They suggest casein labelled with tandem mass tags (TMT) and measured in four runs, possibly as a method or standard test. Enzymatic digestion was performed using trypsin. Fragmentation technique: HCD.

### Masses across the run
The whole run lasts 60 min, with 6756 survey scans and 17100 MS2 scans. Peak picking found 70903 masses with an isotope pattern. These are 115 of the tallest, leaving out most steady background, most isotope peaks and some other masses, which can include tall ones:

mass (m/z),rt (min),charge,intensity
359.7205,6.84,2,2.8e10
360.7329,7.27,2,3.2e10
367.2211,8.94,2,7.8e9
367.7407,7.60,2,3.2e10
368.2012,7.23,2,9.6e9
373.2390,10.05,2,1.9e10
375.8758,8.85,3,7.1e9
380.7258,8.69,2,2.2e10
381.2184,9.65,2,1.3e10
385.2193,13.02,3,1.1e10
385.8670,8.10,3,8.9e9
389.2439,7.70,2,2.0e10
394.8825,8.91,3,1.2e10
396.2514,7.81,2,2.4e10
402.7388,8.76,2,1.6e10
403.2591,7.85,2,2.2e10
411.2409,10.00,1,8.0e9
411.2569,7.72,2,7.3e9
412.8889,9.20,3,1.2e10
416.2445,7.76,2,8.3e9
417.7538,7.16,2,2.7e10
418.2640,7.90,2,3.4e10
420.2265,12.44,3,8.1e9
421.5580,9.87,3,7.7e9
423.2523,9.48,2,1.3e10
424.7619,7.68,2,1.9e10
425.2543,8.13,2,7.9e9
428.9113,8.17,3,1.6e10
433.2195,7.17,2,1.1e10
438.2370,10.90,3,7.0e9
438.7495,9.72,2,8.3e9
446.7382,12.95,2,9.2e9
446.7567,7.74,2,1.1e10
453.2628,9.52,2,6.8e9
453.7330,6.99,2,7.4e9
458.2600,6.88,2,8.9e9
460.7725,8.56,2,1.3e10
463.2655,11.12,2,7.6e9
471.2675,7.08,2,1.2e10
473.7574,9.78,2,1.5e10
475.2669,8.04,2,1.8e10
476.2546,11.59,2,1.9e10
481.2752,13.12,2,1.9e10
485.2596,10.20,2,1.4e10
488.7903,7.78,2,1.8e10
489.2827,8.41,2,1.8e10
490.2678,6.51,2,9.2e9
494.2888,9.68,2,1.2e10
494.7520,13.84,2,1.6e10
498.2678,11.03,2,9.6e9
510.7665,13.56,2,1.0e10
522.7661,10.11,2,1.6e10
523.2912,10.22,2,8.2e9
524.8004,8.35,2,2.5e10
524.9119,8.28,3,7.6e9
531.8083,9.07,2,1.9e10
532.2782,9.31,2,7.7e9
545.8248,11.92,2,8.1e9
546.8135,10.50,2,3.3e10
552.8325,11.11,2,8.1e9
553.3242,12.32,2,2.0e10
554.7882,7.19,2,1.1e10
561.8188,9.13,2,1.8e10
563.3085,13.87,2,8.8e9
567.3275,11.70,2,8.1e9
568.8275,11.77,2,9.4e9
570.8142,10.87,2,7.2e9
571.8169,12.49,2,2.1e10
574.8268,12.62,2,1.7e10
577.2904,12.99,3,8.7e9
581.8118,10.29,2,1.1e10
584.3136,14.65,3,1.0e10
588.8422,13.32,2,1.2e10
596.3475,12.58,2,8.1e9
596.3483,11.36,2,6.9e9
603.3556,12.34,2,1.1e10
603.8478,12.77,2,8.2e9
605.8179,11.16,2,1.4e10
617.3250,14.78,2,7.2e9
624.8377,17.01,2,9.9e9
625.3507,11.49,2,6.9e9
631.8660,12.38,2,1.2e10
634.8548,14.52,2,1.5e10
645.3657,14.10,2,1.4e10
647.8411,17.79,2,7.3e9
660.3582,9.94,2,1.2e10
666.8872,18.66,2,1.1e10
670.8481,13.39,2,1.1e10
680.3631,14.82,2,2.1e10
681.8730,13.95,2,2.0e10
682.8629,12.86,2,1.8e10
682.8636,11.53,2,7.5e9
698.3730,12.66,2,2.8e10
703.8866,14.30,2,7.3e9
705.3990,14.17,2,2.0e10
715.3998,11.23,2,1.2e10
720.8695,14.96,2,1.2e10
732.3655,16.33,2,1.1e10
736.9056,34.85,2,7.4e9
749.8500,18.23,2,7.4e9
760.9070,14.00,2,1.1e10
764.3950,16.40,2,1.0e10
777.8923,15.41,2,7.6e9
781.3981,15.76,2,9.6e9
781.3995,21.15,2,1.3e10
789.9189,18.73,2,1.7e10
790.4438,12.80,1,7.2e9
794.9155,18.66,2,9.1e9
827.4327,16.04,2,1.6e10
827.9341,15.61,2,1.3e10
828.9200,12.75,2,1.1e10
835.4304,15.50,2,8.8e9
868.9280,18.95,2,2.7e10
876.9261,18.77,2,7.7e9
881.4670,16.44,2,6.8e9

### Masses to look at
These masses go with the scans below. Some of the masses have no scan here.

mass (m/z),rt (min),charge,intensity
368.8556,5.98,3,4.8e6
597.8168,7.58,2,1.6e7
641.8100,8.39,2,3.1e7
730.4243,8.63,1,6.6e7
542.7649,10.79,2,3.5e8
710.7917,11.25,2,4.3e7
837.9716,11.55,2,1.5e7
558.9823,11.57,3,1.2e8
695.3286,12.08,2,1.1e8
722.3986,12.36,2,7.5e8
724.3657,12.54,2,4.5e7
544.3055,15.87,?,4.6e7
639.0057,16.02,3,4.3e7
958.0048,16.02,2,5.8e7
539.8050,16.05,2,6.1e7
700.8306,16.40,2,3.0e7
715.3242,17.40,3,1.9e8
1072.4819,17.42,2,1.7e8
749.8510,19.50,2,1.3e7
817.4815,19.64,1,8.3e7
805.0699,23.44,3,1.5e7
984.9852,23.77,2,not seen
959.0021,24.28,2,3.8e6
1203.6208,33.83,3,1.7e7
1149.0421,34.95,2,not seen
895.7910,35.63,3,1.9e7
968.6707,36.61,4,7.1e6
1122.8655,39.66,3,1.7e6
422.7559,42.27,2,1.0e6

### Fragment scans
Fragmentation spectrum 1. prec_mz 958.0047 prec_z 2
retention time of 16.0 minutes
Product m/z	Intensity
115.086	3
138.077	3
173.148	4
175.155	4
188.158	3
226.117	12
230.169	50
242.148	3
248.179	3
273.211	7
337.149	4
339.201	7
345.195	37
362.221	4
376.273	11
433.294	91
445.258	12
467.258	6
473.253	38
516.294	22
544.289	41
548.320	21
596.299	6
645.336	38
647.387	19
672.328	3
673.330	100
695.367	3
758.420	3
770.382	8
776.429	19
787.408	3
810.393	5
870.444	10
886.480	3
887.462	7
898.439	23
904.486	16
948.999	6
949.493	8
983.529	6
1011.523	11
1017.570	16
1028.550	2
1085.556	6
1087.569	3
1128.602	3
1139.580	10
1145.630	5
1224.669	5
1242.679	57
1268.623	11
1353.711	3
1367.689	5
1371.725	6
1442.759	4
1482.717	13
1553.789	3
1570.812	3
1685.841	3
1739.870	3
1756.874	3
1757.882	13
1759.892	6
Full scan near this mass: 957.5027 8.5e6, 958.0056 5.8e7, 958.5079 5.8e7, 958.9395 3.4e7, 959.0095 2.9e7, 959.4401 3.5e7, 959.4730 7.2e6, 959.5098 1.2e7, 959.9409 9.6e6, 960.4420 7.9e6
Proposed sequence: [+229.1629]-DQAEPQLQEVDGK[+229.1629]
Conf.: very high, 99%
Competing matches: none
Fragment ions:
ion	m/z
y1	376.27
y2	433.29
y3	548.32
y4	647.39
y5	776.43
y6	904.49
y7	1017.57
y8	1145.63
y9	1242.68
y10	1371.73
y11	1442.76
y12	1570.81
b1	345.20
b2	473.25
b3	544.29
b4	673.33
b5	770.38
b6	898.44
b7	1011.52
b8	1139.58
b9	1268.62
b10	1367.69
b11	1482.72
y5-H2O	758.42
y6-H2O	886.48
y6-NH3	887.46
y8-NH3	1128.60
y9-H2O	1224.67
y10-H2O	1353.71
y12-NH3	1553.79
a2	445.26
a3	516.29
a4	645.34
a6	870.44
a7	983.53
parent-H2O 2+	949.00
parent-NH3 2+	949.49
internal PQ	226.12
internal QL	242.15
internal PQL	339.20
internal PQLQ	467.26
internal PQLQE	596.30
internal PQLQEV	695.37
tag ion	230.17

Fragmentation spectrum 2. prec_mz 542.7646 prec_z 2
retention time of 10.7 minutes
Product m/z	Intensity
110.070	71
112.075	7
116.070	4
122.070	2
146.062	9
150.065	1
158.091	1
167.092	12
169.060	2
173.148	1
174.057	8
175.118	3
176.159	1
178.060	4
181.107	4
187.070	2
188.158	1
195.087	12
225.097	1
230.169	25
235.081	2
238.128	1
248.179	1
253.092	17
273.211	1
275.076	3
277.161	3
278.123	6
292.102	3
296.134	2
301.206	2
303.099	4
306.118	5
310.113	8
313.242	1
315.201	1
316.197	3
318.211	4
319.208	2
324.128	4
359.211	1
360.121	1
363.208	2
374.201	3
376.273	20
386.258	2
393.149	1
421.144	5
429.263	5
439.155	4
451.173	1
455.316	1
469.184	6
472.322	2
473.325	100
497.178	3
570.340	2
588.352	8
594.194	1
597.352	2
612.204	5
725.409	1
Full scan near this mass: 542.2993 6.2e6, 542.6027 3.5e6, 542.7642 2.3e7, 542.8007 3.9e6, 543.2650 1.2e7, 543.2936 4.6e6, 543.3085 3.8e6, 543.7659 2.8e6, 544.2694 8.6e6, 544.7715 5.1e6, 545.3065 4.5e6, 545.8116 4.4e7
Proposed sequence: [+42.0106]-MEGHDPK[+229.1629]
Conf.: very high, 99%
Competing matches: none
Fragment ions:
ion	m/z
y1	376.27
y2	473.33
y3	588.35
y4	725.41
y4 2+	363.21
b1	174.06
b2	303.10
b3	360.12
b4	497.18
b5	612.20
y2-H2O	455.32
y3-H2O	570.34
b5-H2O	594.19
a1	146.06
a4	469.18
internal GH-CO	167.09
internal EG-H2O	169.06
internal EG	187.07
internal GH	195.09
internal HD-CO	225.10
internal HD	253.09
internal EGH-H2O	306.12
internal GHD	310.11
internal EGH	324.13
internal EGHD	439.16
imm. H	110.07
tag ion	230.17

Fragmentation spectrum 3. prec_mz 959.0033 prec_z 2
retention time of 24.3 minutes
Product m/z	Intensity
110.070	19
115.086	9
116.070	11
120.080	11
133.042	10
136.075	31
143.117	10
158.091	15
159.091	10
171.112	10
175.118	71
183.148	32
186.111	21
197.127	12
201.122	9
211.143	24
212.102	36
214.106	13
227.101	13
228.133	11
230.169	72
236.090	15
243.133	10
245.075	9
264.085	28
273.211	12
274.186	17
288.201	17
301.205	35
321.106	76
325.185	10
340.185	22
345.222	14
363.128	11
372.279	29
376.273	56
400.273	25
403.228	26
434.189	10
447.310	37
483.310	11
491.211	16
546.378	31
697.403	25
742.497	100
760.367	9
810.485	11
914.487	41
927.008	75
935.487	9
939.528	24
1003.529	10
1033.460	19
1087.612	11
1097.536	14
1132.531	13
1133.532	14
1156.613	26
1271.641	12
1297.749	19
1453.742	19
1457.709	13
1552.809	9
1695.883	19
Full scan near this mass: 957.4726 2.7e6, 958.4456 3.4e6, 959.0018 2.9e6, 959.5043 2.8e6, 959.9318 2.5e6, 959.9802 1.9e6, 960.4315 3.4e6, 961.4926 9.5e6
Proposed sequence: [+229.1629]-AVM[+15.9949]VDLEPTVVDEVR
Conf.: very high, 99%
Competing matches: none
Fragment ions:
ion	m/z
y1	175.12
y2	274.19
y3	403.23
y8	914.49
y10	1156.61
y11	1271.64
b1	301.21
b2	400.27
b7	1003.53
y1-NH3	158.09
y13-CH4SO	1453.74
y14-CH4SO	1552.81
b3-CH4SO	483.31
b5-CH4SO	697.40
b6-CH4SO	810.49
b7-CH4SO	939.53
a1	273.21
a2	372.28
parent-CH4SO 2+	927.01
internal LEP	340.19
tag ion	230.17

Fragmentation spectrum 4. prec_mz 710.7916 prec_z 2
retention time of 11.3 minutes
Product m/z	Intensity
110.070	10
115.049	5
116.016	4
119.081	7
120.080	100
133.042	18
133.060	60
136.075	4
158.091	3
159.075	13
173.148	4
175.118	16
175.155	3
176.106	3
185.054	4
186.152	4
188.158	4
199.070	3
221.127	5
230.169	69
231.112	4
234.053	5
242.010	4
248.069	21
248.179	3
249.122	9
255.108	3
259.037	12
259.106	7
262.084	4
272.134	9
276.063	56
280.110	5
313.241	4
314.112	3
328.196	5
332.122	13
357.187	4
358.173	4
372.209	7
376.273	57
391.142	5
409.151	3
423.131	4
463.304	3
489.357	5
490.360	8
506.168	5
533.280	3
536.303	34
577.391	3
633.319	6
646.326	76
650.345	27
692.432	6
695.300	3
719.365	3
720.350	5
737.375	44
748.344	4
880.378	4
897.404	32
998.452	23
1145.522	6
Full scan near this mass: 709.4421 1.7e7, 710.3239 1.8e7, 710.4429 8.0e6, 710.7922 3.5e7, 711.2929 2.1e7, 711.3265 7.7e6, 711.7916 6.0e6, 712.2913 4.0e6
Proposed sequence: DC[+57.0215]FTC[+57.0215]SNC[+57.0215]K[+229.1629]
Conf.: very high, 99%
Competing matches: none
Fragment ions:
ion	m/z
y1	376.27
y2	536.30
y3	650.35
y4	737.38
y5	897.40
y6	998.45
y7	1145.52
b2	276.06
b3	423.13
y3-NH3	633.32
y4-H2O	719.37
y4-NH3	720.35
y5-NH3	880.38
b4-H2O	506.17
a2	248.07
internal FT-CO	221.13
internal FT-H2O	231.11
internal FT	249.12
internal TC[+57.0215]	262.08
internal C[+57.0215]FT-H2O	391.14
internal C[+57.0215]FT	409.15
imm. F	120.08
imm. C(cam)	133.04
tag ion	230.17

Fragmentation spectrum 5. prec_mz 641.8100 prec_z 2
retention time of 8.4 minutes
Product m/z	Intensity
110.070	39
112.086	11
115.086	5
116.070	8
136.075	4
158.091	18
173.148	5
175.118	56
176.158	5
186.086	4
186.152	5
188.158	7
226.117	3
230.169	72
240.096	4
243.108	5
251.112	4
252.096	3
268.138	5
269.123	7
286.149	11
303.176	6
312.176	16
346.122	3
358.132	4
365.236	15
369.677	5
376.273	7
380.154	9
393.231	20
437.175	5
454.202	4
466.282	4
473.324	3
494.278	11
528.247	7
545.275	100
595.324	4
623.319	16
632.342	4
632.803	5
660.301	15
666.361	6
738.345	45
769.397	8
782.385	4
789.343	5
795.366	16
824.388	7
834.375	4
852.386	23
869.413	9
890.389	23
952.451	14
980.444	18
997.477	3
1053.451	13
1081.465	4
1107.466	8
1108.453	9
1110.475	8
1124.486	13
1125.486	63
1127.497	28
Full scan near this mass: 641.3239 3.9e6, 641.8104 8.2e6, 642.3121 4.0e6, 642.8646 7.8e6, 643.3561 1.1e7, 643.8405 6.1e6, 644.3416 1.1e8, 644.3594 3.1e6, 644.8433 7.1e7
Proposed sequence: [+229.1629]-YTEDGGQQR
Conf.: very high, 99%
Competing matches: none
Fragment ions:
ion	m/z
y1	175.12
y2	303.18
y5	545.28
y6	660.30
y7	789.34
y8	890.39
b1	393.23
b2	494.28
b3	623.32
b4	738.35
b5	795.37
b6	852.39
b7	980.44
y1-NH3	158.09
y2-NH3	286.15
y5-NH3	528.25
b6-H2O	834.38
a1	365.24
a2	466.28
a3	595.32
a6	824.39
a7	952.45
parent-H2O 2+	632.80
internal GQ	186.09
internal GGQ	243.11
internal TED	346.12
internal DGGQ	358.13
imm. R-NH3	112.09
imm. Y	136.08
tag ion	230.17

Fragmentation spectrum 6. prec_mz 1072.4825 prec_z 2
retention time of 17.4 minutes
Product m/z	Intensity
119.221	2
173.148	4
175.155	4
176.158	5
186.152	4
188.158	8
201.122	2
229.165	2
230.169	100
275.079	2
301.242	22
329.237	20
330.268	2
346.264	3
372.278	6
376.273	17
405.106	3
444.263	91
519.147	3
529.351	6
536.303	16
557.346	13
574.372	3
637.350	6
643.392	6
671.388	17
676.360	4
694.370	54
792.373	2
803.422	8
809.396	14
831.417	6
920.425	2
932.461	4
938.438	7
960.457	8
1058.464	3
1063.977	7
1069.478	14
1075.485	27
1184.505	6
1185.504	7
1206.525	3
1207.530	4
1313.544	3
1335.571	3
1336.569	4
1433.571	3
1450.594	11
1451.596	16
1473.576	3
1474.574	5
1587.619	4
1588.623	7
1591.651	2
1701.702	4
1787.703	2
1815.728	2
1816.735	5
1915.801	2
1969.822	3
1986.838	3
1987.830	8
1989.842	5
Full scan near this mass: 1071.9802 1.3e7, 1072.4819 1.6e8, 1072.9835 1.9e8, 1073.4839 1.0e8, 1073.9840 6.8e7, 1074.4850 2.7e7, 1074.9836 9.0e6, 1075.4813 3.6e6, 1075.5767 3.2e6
Proposed sequence: [+229.1629]-VDINC[+57.0215]EDMEDGTC[+57.0215]K[+229.1629]
Conf.: very high, 99%
Competing matches: none
Fragment ions:
ion	m/z
y1	376.27
y2	536.30
y3	637.35
y4	694.37
y5	809.40
y6	938.44
y7	1069.48
y8	1184.51
y9	1313.54
y10	1473.58
y11	1587.62
y13	1815.73
b1	329.24
b2	444.26
b3	557.35
b4	671.39
b5	831.42
b6	960.46
b7	1075.49
b8	1206.53
b9	1335.57
b10	1450.59
y4-H2O	676.36
y5-NH3	792.37
y6-H2O	920.43
b7-NH3	1058.46
b10-NH3	1433.57
a1	301.24
a3	529.35
a4	643.39
a5	803.42
a6	932.46
parent-NH3 2+	1063.98
internal NC[+57.0215]	275.08
internal C[+57.0215]ED	405.11
internal NC[+57.0215]ED	519.15
tag ion	230.17
y8 13C	1185.50
b8 13C	1207.53
b9 13C	1336.57
b10 13C	1451.60
y10 13C	1474.57
y11 13C	1588.62

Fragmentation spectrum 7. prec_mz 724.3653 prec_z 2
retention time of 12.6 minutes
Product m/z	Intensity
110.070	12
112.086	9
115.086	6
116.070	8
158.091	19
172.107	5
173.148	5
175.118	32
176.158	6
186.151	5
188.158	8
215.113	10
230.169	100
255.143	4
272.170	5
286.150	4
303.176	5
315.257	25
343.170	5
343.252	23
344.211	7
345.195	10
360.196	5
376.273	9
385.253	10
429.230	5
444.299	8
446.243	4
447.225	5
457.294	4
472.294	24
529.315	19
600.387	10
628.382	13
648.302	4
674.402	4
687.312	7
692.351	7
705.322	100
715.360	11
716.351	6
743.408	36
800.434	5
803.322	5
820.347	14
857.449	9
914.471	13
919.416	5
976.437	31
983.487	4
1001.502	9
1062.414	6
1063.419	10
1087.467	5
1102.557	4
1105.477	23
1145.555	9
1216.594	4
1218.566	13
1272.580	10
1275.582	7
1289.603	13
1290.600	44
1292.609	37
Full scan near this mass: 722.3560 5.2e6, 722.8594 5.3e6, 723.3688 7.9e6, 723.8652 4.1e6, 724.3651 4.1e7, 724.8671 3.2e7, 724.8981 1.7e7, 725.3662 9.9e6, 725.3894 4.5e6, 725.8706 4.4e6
Proposed sequence: [+229.1629]-LEGVDGGGSSGAGR
Conf.: very high, 99%
Competing matches: none
Fragment ions:
ion	m/z
y1	175.12
y3	303.18
y4	360.20
y5	447.23
y8	648.30
y9	705.32
y10	820.35
y11	919.42
y12	976.44
y13	1105.48
b1	343.25
b2	472.29
b3	529.32
b4	628.38
b5	743.41
b6	800.43
b7	857.45
b8	914.47
b9	1001.50
b11	1145.56
b12	1216.59
y1-NH3	158.09
y2-NH3	215.11
y3-NH3	286.15
y4-NH3	343.17
y9-H2O	687.31
y10-NH3	803.32
y13-H2O	1087.47
b9-H2O	983.49
a1	315.26
a2	444.30
a4	600.39
parent-H2O 2+	715.36
imm. R-NH3	112.09
tag ion	230.17

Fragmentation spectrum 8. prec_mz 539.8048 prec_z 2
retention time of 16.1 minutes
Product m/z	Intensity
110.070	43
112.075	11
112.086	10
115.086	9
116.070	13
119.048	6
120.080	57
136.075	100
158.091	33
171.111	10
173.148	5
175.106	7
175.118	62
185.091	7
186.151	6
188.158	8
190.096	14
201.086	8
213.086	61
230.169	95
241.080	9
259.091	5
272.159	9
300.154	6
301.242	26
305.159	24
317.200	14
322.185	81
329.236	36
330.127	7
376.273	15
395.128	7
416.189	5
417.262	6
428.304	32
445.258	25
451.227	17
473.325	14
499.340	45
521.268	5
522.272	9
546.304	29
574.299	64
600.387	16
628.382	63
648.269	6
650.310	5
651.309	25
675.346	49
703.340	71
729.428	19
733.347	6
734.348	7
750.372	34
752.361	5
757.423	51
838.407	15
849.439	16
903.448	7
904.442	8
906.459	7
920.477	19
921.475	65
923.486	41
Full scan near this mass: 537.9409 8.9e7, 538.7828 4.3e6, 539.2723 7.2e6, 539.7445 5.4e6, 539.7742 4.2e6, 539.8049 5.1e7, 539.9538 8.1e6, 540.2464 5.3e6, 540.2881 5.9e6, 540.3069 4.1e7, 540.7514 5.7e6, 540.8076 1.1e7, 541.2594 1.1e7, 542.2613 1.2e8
Proposed sequence: [+229.1629]-VVAEEFR
Conf.: very high, 99%
Competing matches: none
Fragment ions:
ion	m/z
y1	175.12
y2	322.19
y3	451.23
y5	651.31
y6	750.37
b1	329.24
b2	428.30
b3	499.34
b4	628.38
b5	757.42
y1-NH3	158.09
y2-NH3	305.16
y6-NH3	733.35
a1	301.24
a4	600.39
a5	729.43
internal VAE	300.15
internal AEE	330.13
imm. R-NH3	112.09
imm. F	120.08
tag ion	230.17

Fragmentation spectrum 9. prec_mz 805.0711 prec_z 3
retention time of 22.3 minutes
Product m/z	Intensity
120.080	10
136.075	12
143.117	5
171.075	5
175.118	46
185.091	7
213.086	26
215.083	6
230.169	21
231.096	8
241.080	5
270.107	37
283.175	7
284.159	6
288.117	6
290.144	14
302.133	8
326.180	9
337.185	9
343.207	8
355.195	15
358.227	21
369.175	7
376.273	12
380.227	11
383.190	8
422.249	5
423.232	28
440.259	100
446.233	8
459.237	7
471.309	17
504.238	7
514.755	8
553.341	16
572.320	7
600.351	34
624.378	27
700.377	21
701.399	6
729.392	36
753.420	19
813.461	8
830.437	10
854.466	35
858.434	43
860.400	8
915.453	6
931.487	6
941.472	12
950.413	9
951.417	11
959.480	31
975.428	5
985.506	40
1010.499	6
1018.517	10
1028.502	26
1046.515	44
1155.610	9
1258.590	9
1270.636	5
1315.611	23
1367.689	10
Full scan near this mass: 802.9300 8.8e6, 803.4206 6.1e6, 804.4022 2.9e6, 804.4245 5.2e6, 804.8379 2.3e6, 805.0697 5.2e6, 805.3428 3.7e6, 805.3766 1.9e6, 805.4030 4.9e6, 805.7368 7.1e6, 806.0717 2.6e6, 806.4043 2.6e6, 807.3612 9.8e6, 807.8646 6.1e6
Proposed sequence: [+229.1629]-QLEEETSPDGIMTEALPPAR
Conf.: very high, 99%
Competing matches: none
Fragment ions:
ion	m/z
y1	175.12
y3	343.21
y4	440.26
y5	553.34
y6	624.38
y7	753.42
y8	854.47
y9	985.51
y11	1155.61
y12	1270.64
y13	1367.69
b1	358.23
b2	471.31
b3	600.35
b4	729.39
b5	858.43
b6	959.48
b7	1046.52
b9	1258.59
b10	1315.61
y3-NH3	326.18
y4-H2O	422.25
y4-NH3	423.23
b6-H2O	941.47
a4	701.40
a5	830.44
a6	931.49
a7	1018.52
internal SP	185.09
internal PD	213.09
internal ET	231.10
internal PDG	270.11
internal TEA	302.13
internal PDGI	383.19
tag ion	230.17

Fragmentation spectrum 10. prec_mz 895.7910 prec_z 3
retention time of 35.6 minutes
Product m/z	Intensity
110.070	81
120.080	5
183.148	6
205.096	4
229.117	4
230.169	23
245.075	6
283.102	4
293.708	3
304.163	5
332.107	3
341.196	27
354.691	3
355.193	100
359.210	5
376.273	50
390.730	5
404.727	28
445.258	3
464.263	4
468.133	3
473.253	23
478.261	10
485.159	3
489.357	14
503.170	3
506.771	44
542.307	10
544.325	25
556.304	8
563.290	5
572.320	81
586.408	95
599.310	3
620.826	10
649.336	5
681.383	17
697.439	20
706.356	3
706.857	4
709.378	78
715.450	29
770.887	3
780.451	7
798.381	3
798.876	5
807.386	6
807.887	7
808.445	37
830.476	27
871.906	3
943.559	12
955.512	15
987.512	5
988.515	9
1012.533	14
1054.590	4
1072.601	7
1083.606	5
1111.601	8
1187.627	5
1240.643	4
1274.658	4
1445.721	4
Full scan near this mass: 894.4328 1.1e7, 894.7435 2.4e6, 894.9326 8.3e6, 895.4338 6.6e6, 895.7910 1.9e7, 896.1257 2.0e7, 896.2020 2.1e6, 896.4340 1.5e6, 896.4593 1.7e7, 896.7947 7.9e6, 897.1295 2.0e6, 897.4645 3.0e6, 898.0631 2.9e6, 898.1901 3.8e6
Proposed sequence: [+229.1629]-ENVHVFGVEGNSDELDEPIK[+229.1629]
Conf.: very high, 99%
Competing matches: none
Fragment ions:
ion	m/z
y1	376.27
y2	489.36
y3	586.41
y3 2+	293.71
y4	715.45
y5	830.48
y6	943.56
y7	1072.60
y8	1187.63
y9	1274.66
y11	1445.72
b1	359.21
b2	473.25
b3	572.32
b4	709.38
b4 2+	355.19
b5	808.45
b5 2+	404.73
b6	955.51
b6 2+	478.26
b7	1012.53
b7 2+	506.77
b8	1111.60
b8 2+	556.30
b9	1240.64
b9 2+	620.83
b10 2+	649.34
b11 2+	706.36
b13 2+	807.39
b14 2+	871.91
y4-H2O	697.44
y7-H2O	1054.59
b13-H2O 2+	798.38
b13-NH3 2+	798.88
a2	445.26
a3	544.33
a4	681.38
a5	780.45
a8	1083.61
internal FG	205.10
internal VE	229.12
internal DE	245.08
internal VFG	304.16
internal SDE	332.11
imm. H	110.07
imm. F	120.08
tag ion	230.17
b11 2+ 13C	706.86
b13 2+ 13C	807.89

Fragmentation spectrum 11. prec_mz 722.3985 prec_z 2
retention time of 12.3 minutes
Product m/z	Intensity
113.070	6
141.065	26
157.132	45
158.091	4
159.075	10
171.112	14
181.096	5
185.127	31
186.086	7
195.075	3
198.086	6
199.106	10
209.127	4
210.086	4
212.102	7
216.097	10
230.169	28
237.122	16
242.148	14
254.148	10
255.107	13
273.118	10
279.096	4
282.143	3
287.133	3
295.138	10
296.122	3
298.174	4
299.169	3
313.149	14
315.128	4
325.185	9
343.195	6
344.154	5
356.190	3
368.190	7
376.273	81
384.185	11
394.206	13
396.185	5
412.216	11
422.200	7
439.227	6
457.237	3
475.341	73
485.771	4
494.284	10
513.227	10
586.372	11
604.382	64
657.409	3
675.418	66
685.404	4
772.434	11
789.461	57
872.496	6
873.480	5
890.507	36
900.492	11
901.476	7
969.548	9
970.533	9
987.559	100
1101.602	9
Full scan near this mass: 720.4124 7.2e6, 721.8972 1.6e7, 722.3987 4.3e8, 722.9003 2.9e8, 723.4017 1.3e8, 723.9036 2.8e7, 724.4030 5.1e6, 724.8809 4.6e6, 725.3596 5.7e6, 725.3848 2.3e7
Proposed sequence: ALGTNPTNAEVK[+229.1629]
Conf.: very high, 99%
Competing matches: none
Fragment ions:
ion	m/z
y1	376.27
y2	475.34
y3	604.38
y4	675.42
y5	789.46
y6	890.51
y7	987.56
y7 2+	494.28
y8	1101.60
b2	185.13
b3	242.15
b4	343.20
b5	457.24
y3-H2O	586.37
y4-H2O	657.41
y5-NH3	772.43
y6-H2O	872.50
y6-NH3	873.48
y7-H2O	969.55
y7-NH3	970.53
y7-NH3 2+	485.77
b4-H2O	325.19
b5-H2O	439.23
a2	157.13
internal GT-H2O	141.07
internal NA-CO	158.09
internal GT	159.08
internal LG	171.11
internal PT-H2O	181.10
internal NA	186.09
internal TN-H2O	198.09
internal PT	199.11
internal NP	212.10
internal TN	216.10
internal GTN-H2O	255.11
internal GTN	273.12
internal TNA	287.13
internal TNP-H2O	295.14
internal TNP	313.15
internal NAE	315.13
internal PTNA	384.19
internal PTNAE	513.23
tag ion	230.17

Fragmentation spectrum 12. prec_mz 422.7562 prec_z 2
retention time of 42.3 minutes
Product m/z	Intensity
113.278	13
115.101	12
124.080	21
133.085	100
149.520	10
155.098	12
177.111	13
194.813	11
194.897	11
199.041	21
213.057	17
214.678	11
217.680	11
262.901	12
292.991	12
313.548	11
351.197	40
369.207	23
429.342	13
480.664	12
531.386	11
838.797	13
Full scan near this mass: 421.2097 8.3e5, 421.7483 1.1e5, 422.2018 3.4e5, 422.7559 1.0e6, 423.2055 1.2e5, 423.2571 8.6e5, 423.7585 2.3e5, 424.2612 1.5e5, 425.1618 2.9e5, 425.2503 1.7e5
Proposed sequence: unidentified

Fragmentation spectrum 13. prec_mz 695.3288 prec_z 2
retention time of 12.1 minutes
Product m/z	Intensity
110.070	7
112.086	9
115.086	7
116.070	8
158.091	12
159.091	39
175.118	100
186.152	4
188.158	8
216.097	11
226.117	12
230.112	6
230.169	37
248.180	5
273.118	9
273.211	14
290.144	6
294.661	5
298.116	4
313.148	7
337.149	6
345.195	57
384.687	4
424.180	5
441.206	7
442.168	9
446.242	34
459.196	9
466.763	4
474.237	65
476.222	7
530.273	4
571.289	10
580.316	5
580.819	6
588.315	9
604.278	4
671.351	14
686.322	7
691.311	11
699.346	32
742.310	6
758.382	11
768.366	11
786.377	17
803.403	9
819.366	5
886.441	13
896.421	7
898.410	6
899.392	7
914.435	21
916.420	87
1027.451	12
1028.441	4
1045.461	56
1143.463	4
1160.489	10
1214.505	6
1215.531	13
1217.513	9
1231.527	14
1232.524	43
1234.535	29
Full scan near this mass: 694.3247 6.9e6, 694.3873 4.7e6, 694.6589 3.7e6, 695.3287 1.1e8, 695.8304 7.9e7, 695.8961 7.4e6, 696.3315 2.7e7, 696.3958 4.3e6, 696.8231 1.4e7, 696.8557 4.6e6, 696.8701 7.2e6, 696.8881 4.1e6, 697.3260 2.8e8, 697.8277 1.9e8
Proposed sequence: [+229.1629]-DEPQSQWDR
Conf.: very high, 99%
Competing matches: none
Fragment ions:
ion	m/z
y1	175.12
y2	290.14
y3	476.22
y4	604.28
y5	691.31
y6	819.37
y7	916.42
y8	1045.46
b1	345.20
b2	474.24
b3	571.29
b4	699.35
b5	786.38
b6	914.44
b8	1215.53
y1-NH3	158.09
y2-NH3	273.12
y3-NH3	459.20
y7-H2O	898.41
y7-NH3	899.39
y8-H2O	1027.45
y8-NH3	1028.44
b5-H2O	768.37
b6-H2O	896.42
a2	446.24
a4	671.35
a5	758.38
a6	886.44
parent-H2O 2+	686.32
internal QS	216.10
internal PQ	226.12
internal PQS	313.15
internal PQSQ	441.21
internal PQSQWD	742.31
imm. R-NH3	112.09
imm. W	159.09
tag ion	230.17

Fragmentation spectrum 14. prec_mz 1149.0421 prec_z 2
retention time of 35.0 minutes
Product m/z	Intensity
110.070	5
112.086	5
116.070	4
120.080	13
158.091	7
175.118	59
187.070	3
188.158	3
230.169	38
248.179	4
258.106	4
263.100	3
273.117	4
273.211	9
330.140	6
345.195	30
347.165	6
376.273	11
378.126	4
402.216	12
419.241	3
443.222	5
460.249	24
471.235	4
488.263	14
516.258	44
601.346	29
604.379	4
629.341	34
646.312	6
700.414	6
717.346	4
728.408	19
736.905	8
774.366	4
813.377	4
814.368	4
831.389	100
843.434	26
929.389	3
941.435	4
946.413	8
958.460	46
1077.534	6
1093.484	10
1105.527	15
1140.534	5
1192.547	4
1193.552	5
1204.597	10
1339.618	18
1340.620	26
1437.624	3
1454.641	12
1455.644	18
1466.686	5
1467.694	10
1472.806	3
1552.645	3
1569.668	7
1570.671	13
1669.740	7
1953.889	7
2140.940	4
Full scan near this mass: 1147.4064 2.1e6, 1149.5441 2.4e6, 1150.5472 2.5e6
Proposed sequence: [+229.1629]-DGNLVDDFVFDGGAGEIGDR
Conf.: very high, 99%
Competing matches: none
Fragment ions:
ion	m/z
y1	175.12
y3	347.17
y4	460.25
y6	646.31
y7	717.35
y8	774.37
y9	831.39
y10	946.41
y11	1093.48
y12	1192.55
y13	1339.62
y14	1454.64
y15	1569.67
b1	345.20
b2	402.22
b3	516.26
b4	629.34
b5	728.41
b6	843.43
b7	958.46
b8	1105.53
b9	1204.60
b11	1466.69
y1-NH3	158.09
y2-NH3	273.12
y3-NH3	330.14
y4-NH3	443.22
y9-H2O	813.38
y9-NH3	814.37
y10-NH3	929.39
y14-NH3	1437.62
y15-NH3	1552.65
b7-NH3	941.44
a3	488.26
a4	601.35
a5	700.41
a8	1077.53
parent-NH3 2+	1140.53
internal GE	187.07
internal AGE	258.11
internal DF	263.10
internal DDF	378.13
imm. R-NH3	112.09
imm. F	120.08
tag ion	230.17
y12 13C	1193.55
y13 13C	1340.62
y14 13C	1455.64
y15 13C	1570.67

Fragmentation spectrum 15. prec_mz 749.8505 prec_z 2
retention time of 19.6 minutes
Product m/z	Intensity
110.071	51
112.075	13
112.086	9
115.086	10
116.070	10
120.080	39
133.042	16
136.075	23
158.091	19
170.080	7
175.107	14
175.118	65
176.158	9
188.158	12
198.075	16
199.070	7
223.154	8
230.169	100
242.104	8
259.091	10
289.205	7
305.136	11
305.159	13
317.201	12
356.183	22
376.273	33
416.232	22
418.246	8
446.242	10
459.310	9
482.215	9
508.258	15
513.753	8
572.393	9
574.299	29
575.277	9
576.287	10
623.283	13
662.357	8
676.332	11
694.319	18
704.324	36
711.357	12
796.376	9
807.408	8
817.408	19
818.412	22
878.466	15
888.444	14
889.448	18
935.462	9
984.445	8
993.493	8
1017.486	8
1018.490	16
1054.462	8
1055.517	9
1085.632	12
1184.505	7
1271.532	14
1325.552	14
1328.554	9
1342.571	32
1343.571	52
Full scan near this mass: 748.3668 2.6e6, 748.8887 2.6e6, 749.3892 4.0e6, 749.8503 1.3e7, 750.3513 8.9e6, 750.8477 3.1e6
Proposed sequence: [+229.1629]-SEEELAEC[+57.0215]FR
Conf.: very high, 99%
Competing matches: none
Fragment ions:
ion	m/z
y1	175.12
y3	482.22
b1	317.20
b2	446.24
b4	704.32
b5	817.41
b6	888.44
b7	1017.49
y1-NH3	158.09
y2-NH3	305.16
a1	289.21
a2	418.25
a4	676.33
imm. R-NH3	112.09
imm. F	120.08
imm. C(cam)	133.04
tag ion	230.17

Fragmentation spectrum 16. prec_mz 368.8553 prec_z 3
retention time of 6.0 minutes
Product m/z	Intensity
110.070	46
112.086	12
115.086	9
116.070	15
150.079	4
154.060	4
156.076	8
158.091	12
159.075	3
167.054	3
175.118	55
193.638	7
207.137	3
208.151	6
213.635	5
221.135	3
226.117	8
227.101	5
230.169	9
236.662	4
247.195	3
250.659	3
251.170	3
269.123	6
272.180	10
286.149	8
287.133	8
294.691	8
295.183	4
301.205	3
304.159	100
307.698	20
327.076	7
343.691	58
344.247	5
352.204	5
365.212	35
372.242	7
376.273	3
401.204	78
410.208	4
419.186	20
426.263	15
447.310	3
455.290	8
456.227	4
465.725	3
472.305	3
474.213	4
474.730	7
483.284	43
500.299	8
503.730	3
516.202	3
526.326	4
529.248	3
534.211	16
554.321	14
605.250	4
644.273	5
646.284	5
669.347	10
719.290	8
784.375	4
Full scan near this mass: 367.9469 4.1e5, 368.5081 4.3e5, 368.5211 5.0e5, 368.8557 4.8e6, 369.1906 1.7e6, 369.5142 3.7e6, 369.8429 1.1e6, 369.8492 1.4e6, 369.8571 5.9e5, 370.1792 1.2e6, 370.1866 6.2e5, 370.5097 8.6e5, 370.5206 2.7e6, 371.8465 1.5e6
Proposed sequence: [+229.1629]-RGGADDER
Conf.: very high, 99%
Competing matches: none
Fragment ions:
ion	m/z
y1	175.12
y2	304.16
y3	419.19
y4	534.21
y5	605.25
y7	719.29
b1 2+	193.64
b3 2+	250.66
b5 2+	343.69
b6 2+	401.20
b7 2+	465.73
y1-NH3	158.09
y2-H2O	286.15
y2-NH3	287.13
y4-H2O	516.20
b2-NH3	426.26
b2-NH3 2+	213.64
b3-NH3	483.28
b4-NH3	554.32
b5-NH3	669.35
b6-NH3	784.38
imm. R-NH3	112.09
tag ion	230.17

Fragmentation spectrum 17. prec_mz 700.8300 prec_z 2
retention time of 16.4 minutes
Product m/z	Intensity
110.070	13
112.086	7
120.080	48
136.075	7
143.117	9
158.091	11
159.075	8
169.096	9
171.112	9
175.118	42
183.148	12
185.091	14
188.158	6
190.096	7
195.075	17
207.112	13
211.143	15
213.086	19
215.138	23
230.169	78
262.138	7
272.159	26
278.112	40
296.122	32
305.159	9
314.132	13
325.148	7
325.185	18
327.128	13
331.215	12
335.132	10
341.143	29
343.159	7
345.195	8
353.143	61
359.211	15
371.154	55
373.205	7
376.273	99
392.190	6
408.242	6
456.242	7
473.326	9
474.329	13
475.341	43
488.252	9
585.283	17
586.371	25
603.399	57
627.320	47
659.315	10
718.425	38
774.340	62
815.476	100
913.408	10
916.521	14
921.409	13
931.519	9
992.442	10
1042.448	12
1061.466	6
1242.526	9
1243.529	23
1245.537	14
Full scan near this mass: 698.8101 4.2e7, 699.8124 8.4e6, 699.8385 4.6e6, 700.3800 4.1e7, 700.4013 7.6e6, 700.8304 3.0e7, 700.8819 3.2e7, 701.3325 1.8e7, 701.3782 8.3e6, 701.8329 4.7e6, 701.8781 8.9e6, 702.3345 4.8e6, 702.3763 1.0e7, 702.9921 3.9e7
Proposed sequence: [+229.1629]-EENGDFASFR
Conf.: very high, 99%
Competing matches: none
Fragment ions:
ion	m/z
y1	175.12
y5	627.32
y8	913.41
y9	1042.45
b1	359.21
b2	488.25
b4	659.32
b5	774.34
b6	921.41
b7	992.44
y1-NH3	158.09
y2-NH3	305.16
y3-NH3	392.19
b8-H2O	1061.47
a1	331.22
imm. R-NH3	112.09
imm. F	120.08
tag ion	230.17

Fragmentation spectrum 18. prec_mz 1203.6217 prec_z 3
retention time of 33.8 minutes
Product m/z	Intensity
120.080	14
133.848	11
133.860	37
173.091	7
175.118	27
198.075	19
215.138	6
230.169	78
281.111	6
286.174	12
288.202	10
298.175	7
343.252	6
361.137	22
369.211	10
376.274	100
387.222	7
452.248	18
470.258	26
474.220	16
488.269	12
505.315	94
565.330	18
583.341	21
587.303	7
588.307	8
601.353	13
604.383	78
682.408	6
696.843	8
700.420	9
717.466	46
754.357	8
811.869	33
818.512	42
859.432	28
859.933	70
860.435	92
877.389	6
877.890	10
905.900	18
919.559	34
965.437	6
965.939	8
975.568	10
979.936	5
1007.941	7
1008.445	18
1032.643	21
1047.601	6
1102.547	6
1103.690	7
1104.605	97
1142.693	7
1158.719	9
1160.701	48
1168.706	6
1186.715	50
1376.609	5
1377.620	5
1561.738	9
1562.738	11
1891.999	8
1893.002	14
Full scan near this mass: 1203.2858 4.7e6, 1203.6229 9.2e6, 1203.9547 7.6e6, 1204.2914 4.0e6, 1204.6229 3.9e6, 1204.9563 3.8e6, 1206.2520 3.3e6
Proposed sequence: not identified

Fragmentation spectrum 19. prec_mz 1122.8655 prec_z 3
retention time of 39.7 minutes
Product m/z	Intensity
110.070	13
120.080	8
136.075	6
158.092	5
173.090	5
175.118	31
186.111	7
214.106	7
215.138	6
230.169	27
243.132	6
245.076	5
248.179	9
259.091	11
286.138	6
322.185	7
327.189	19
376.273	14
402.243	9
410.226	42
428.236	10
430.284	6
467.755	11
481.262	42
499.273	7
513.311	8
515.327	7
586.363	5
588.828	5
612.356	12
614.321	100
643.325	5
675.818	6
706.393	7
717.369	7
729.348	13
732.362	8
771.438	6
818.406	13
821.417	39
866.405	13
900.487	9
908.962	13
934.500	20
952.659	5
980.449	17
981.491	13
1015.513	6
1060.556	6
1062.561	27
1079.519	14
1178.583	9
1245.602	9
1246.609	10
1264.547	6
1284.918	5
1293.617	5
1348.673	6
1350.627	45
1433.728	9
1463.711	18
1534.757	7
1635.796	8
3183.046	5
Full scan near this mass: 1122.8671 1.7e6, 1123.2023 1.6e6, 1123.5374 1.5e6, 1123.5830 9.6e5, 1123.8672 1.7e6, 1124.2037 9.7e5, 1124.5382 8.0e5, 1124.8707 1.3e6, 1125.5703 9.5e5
Proposed sequence: [+229.1629]-SLFEDIQLEEVEAEEMTEDEGQAILNR
Conf.: very high, 99%
Competing matches: none
Fragment ions:
ion	m/z
y1	175.12
y3	402.24
y4	515.33
y5	586.36
y7	771.44
y8	900.49
y9	1015.51
y11	1245.60
b2	430.28
b4	706.39
b5	821.42
b6	934.50
b7	1062.56
b10	1433.73
y1-NH3	158.09
imm. F	120.08
tag ion	230.17
y11 13C	1246.61

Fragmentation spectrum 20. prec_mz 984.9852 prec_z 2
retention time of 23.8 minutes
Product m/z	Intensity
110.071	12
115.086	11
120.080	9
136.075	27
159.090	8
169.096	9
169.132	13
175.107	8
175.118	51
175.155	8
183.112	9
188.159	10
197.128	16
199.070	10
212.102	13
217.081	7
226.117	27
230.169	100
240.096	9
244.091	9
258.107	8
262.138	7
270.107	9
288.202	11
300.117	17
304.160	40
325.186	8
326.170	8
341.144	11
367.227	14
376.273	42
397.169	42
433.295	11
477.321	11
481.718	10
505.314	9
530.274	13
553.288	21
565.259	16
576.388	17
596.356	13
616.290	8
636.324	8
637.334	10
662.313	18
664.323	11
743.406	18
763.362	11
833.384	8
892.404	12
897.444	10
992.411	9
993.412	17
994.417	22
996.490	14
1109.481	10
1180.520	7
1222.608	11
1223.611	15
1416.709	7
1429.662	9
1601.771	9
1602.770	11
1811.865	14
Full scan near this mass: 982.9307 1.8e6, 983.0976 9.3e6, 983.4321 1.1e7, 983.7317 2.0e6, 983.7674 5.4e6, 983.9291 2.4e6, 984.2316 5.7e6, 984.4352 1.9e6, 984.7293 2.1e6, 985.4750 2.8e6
Proposed sequence: [+229.1629]-HGEIESNVNLQ[+0.9840]VDER
Conf.: very low, 30%
Competing matches: [+229.1629]-HGEIESNVNLQVDER selected as M+1 (very low, 15%); [+229.1629]-HGEIESNVN[+0.9840]LQVDER (very low, 10%)
Fragment ions, assuming the first:
ion	m/z
y1	175.12
y2	304.16
y14	1602.77
b1	367.23
b3	553.29
b7	996.49
imm. H	110.07
tag ion	230.17

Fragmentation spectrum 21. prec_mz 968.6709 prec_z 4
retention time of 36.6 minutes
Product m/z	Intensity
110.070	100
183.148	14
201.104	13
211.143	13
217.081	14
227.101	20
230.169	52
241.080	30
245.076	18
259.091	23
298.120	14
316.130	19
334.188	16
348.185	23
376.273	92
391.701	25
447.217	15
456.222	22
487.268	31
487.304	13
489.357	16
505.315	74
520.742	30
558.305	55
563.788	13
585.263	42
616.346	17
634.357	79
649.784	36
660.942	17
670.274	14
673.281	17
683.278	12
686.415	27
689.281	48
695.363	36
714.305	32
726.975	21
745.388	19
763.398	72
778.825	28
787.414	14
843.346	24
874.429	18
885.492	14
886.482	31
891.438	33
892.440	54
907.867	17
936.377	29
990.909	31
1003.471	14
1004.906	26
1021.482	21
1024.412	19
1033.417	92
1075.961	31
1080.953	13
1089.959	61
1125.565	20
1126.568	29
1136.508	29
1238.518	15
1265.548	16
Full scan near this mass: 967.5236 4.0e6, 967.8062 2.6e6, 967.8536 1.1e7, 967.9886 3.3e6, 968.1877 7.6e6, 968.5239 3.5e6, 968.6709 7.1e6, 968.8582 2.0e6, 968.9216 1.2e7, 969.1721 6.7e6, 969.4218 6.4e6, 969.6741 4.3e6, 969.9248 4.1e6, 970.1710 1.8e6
Proposed sequence: [+229.1629]-QEAHSEEEEEEEEGHGLPMSLEDEEEEEK[+229.1629]
Conf.: very high, 98%
Competing matches: none
Fragment ions:
ion	m/z
y1	376.27
y2	505.32
y3	634.36
y4	763.40
y5	892.44
y6	1021.48
y7	1136.51
y8	1265.55
b2	487.27
b3	558.31
b4	695.36
b4 2+	348.19
b5 2+	391.70
b6 2+	456.22
b7 2+	520.74
b8 2+	585.26
b9 2+	649.78
b10 2+	714.31
b11 2+	778.83
b12 2+	843.35
b13 2+	907.87
b14 2+	936.38
b15 2+	1004.91
b15 3+	670.27
b16 2+	1033.42
b16 3+	689.28
b17 2+	1089.96
b17 3+	726.98
y2-H2O	487.30
y3-H2O	616.35
y4-H2O	745.39
y5-H2O	874.43
y6-H2O	1003.47
b6-H2O 2+	447.22
b16-H2O 2+	1024.41
b17-H2O 2+	1080.95
b20-H2O 2+	1238.52
internal LP-CO	183.15
internal LP	211.14
internal SE	217.08
internal EE-H2O	241.08
internal ED	245.08
internal EE	259.09
internal PMS-H2O	298.12
internal PMS	316.13
internal PMSLED	673.28
imm. H	110.07
tag ion	230.17

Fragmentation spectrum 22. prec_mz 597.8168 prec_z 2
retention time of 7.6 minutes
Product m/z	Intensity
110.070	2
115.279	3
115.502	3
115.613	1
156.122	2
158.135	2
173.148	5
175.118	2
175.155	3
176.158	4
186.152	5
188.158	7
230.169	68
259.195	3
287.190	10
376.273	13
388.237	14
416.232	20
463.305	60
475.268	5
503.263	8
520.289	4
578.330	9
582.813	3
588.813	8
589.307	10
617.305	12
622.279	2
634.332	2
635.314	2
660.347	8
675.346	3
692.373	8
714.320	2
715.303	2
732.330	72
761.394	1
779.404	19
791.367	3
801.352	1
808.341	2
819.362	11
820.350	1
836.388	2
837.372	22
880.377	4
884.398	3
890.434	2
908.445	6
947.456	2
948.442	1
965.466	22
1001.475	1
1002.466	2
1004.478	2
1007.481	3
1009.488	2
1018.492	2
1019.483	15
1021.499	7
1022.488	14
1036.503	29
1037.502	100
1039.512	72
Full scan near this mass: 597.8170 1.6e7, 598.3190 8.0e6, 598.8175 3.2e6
Proposed sequence: [+229.1629]-GESNDSK[+229.1629]
Conf.: very high, 99%
Competing matches: none
Fragment ions:
ion	m/z
y1	376.27
y2	463.31
y3	578.33
y4	692.37
y5	779.40
y6	908.45
b1	287.19
b2	416.23
b3	503.26
b4	617.31
b5	732.33
b6	819.36
y4-NH3	675.35
y5-H2O	761.39
y6-H2O	890.43
b5-H2O	714.32
b5-NH3	715.30
b6-H2O	801.35
a1	259.20
a2	388.24
a3	475.27
a6	791.37
parent-H2O 2+	588.81
parent-NH3 2+	589.31
tag ion	230.17

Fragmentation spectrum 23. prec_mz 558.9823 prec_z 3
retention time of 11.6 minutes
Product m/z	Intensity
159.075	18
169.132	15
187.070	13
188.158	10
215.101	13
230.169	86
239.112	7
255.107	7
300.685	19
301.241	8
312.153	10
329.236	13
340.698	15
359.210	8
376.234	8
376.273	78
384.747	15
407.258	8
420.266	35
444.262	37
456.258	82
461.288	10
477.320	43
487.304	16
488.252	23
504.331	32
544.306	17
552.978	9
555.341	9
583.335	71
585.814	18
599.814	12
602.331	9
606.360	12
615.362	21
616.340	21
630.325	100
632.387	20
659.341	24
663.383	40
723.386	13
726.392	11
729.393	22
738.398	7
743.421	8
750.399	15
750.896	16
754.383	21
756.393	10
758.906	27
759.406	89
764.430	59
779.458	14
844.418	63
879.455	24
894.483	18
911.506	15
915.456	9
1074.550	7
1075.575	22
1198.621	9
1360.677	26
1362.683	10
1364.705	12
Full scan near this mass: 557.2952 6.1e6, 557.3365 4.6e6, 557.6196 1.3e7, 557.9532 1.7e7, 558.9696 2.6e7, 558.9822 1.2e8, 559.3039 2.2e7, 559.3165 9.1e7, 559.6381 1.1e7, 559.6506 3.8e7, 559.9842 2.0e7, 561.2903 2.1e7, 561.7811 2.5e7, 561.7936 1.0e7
Proposed sequence: [+229.1629]-VDRPVDTGETK[+229.1629]
Conf.: very high, 99%
Competing matches: none
Fragment ions:
ion	m/z
y1	376.27
y2	477.32
y3	606.36
y4	663.38
y5	764.43
y6	879.46
y8	1075.58
y9 2+	616.34
b1	329.24
b2	444.26
b3 2+	300.69
b6	911.51
b6 2+	456.26
b9	1198.62
b9 2+	599.81
b3-NH3	583.34
b4-NH3 2+	340.70
b5-NH3	779.46
b6-NH3	894.48
a1	301.24
parent-H2O 3+	552.98
internal TG	159.08
internal GE	187.07
internal VD	215.10
internal PVD	312.15
tag ion	230.17

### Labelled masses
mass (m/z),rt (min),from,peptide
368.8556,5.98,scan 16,[+229.1629]-RGGADDER
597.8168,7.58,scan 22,[+229.1629]-GESNDSK[+229.1629]
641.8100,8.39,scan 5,[+229.1629]-YTEDGGQQR
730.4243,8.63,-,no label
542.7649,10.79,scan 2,[+42.0106]-MEGHDPK[+229.1629]
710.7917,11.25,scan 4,DC[+57.0215]FTC[+57.0215]SNC[+57.0215]K[+229.1629]
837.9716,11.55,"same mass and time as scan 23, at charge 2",[+229.1629]-VDRPVDTGETK[+229.1629]
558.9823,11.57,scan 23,[+229.1629]-VDRPVDTGETK[+229.1629]
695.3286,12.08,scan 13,[+229.1629]-DEPQSQWDR
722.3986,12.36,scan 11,ALGTNPTNAEVK[+229.1629]
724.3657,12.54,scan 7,[+229.1629]-LEGVDGGGSSGAGR
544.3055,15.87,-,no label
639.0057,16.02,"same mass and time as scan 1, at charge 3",[+229.1629]-DQAEPQLQEVDGK[+229.1629]
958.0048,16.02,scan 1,[+229.1629]-DQAEPQLQEVDGK[+229.1629]
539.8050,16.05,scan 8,[+229.1629]-VVAEEFR
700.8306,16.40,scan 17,[+229.1629]-EENGDFASFR
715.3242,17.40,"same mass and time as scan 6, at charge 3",[+229.1629]-VDINC[+57.0215]EDMEDGTC[+57.0215]K[+229.1629]
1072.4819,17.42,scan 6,[+229.1629]-VDINC[+57.0215]EDMEDGTC[+57.0215]K[+229.1629]
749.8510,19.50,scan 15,[+229.1629]-SEEELAEC[+57.0215]FR
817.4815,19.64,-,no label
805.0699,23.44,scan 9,[+229.1629]-QLEEETSPDGIMTEALPPAR
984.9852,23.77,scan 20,[+229.1629]-HGEIESNVNLQ[+0.9840]VDER (only a guess)
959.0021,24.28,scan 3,[+229.1629]-AVM[+15.9949]VDLEPTVVDEVR
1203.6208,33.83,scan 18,no label
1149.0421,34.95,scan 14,[+229.1629]-DGNLVDDFVFDGGAGEIGDR
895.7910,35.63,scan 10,[+229.1629]-ENVHVFGVEGNSDELDEPIK[+229.1629]
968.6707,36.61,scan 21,[+229.1629]-QEAHSEEEEEEEEGHGLPMSLEDEEEEEK[+229.1629]
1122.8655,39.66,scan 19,[+229.1629]-SLFEDIQLEEVEAEEMTEDEGQAILNR
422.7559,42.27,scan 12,no label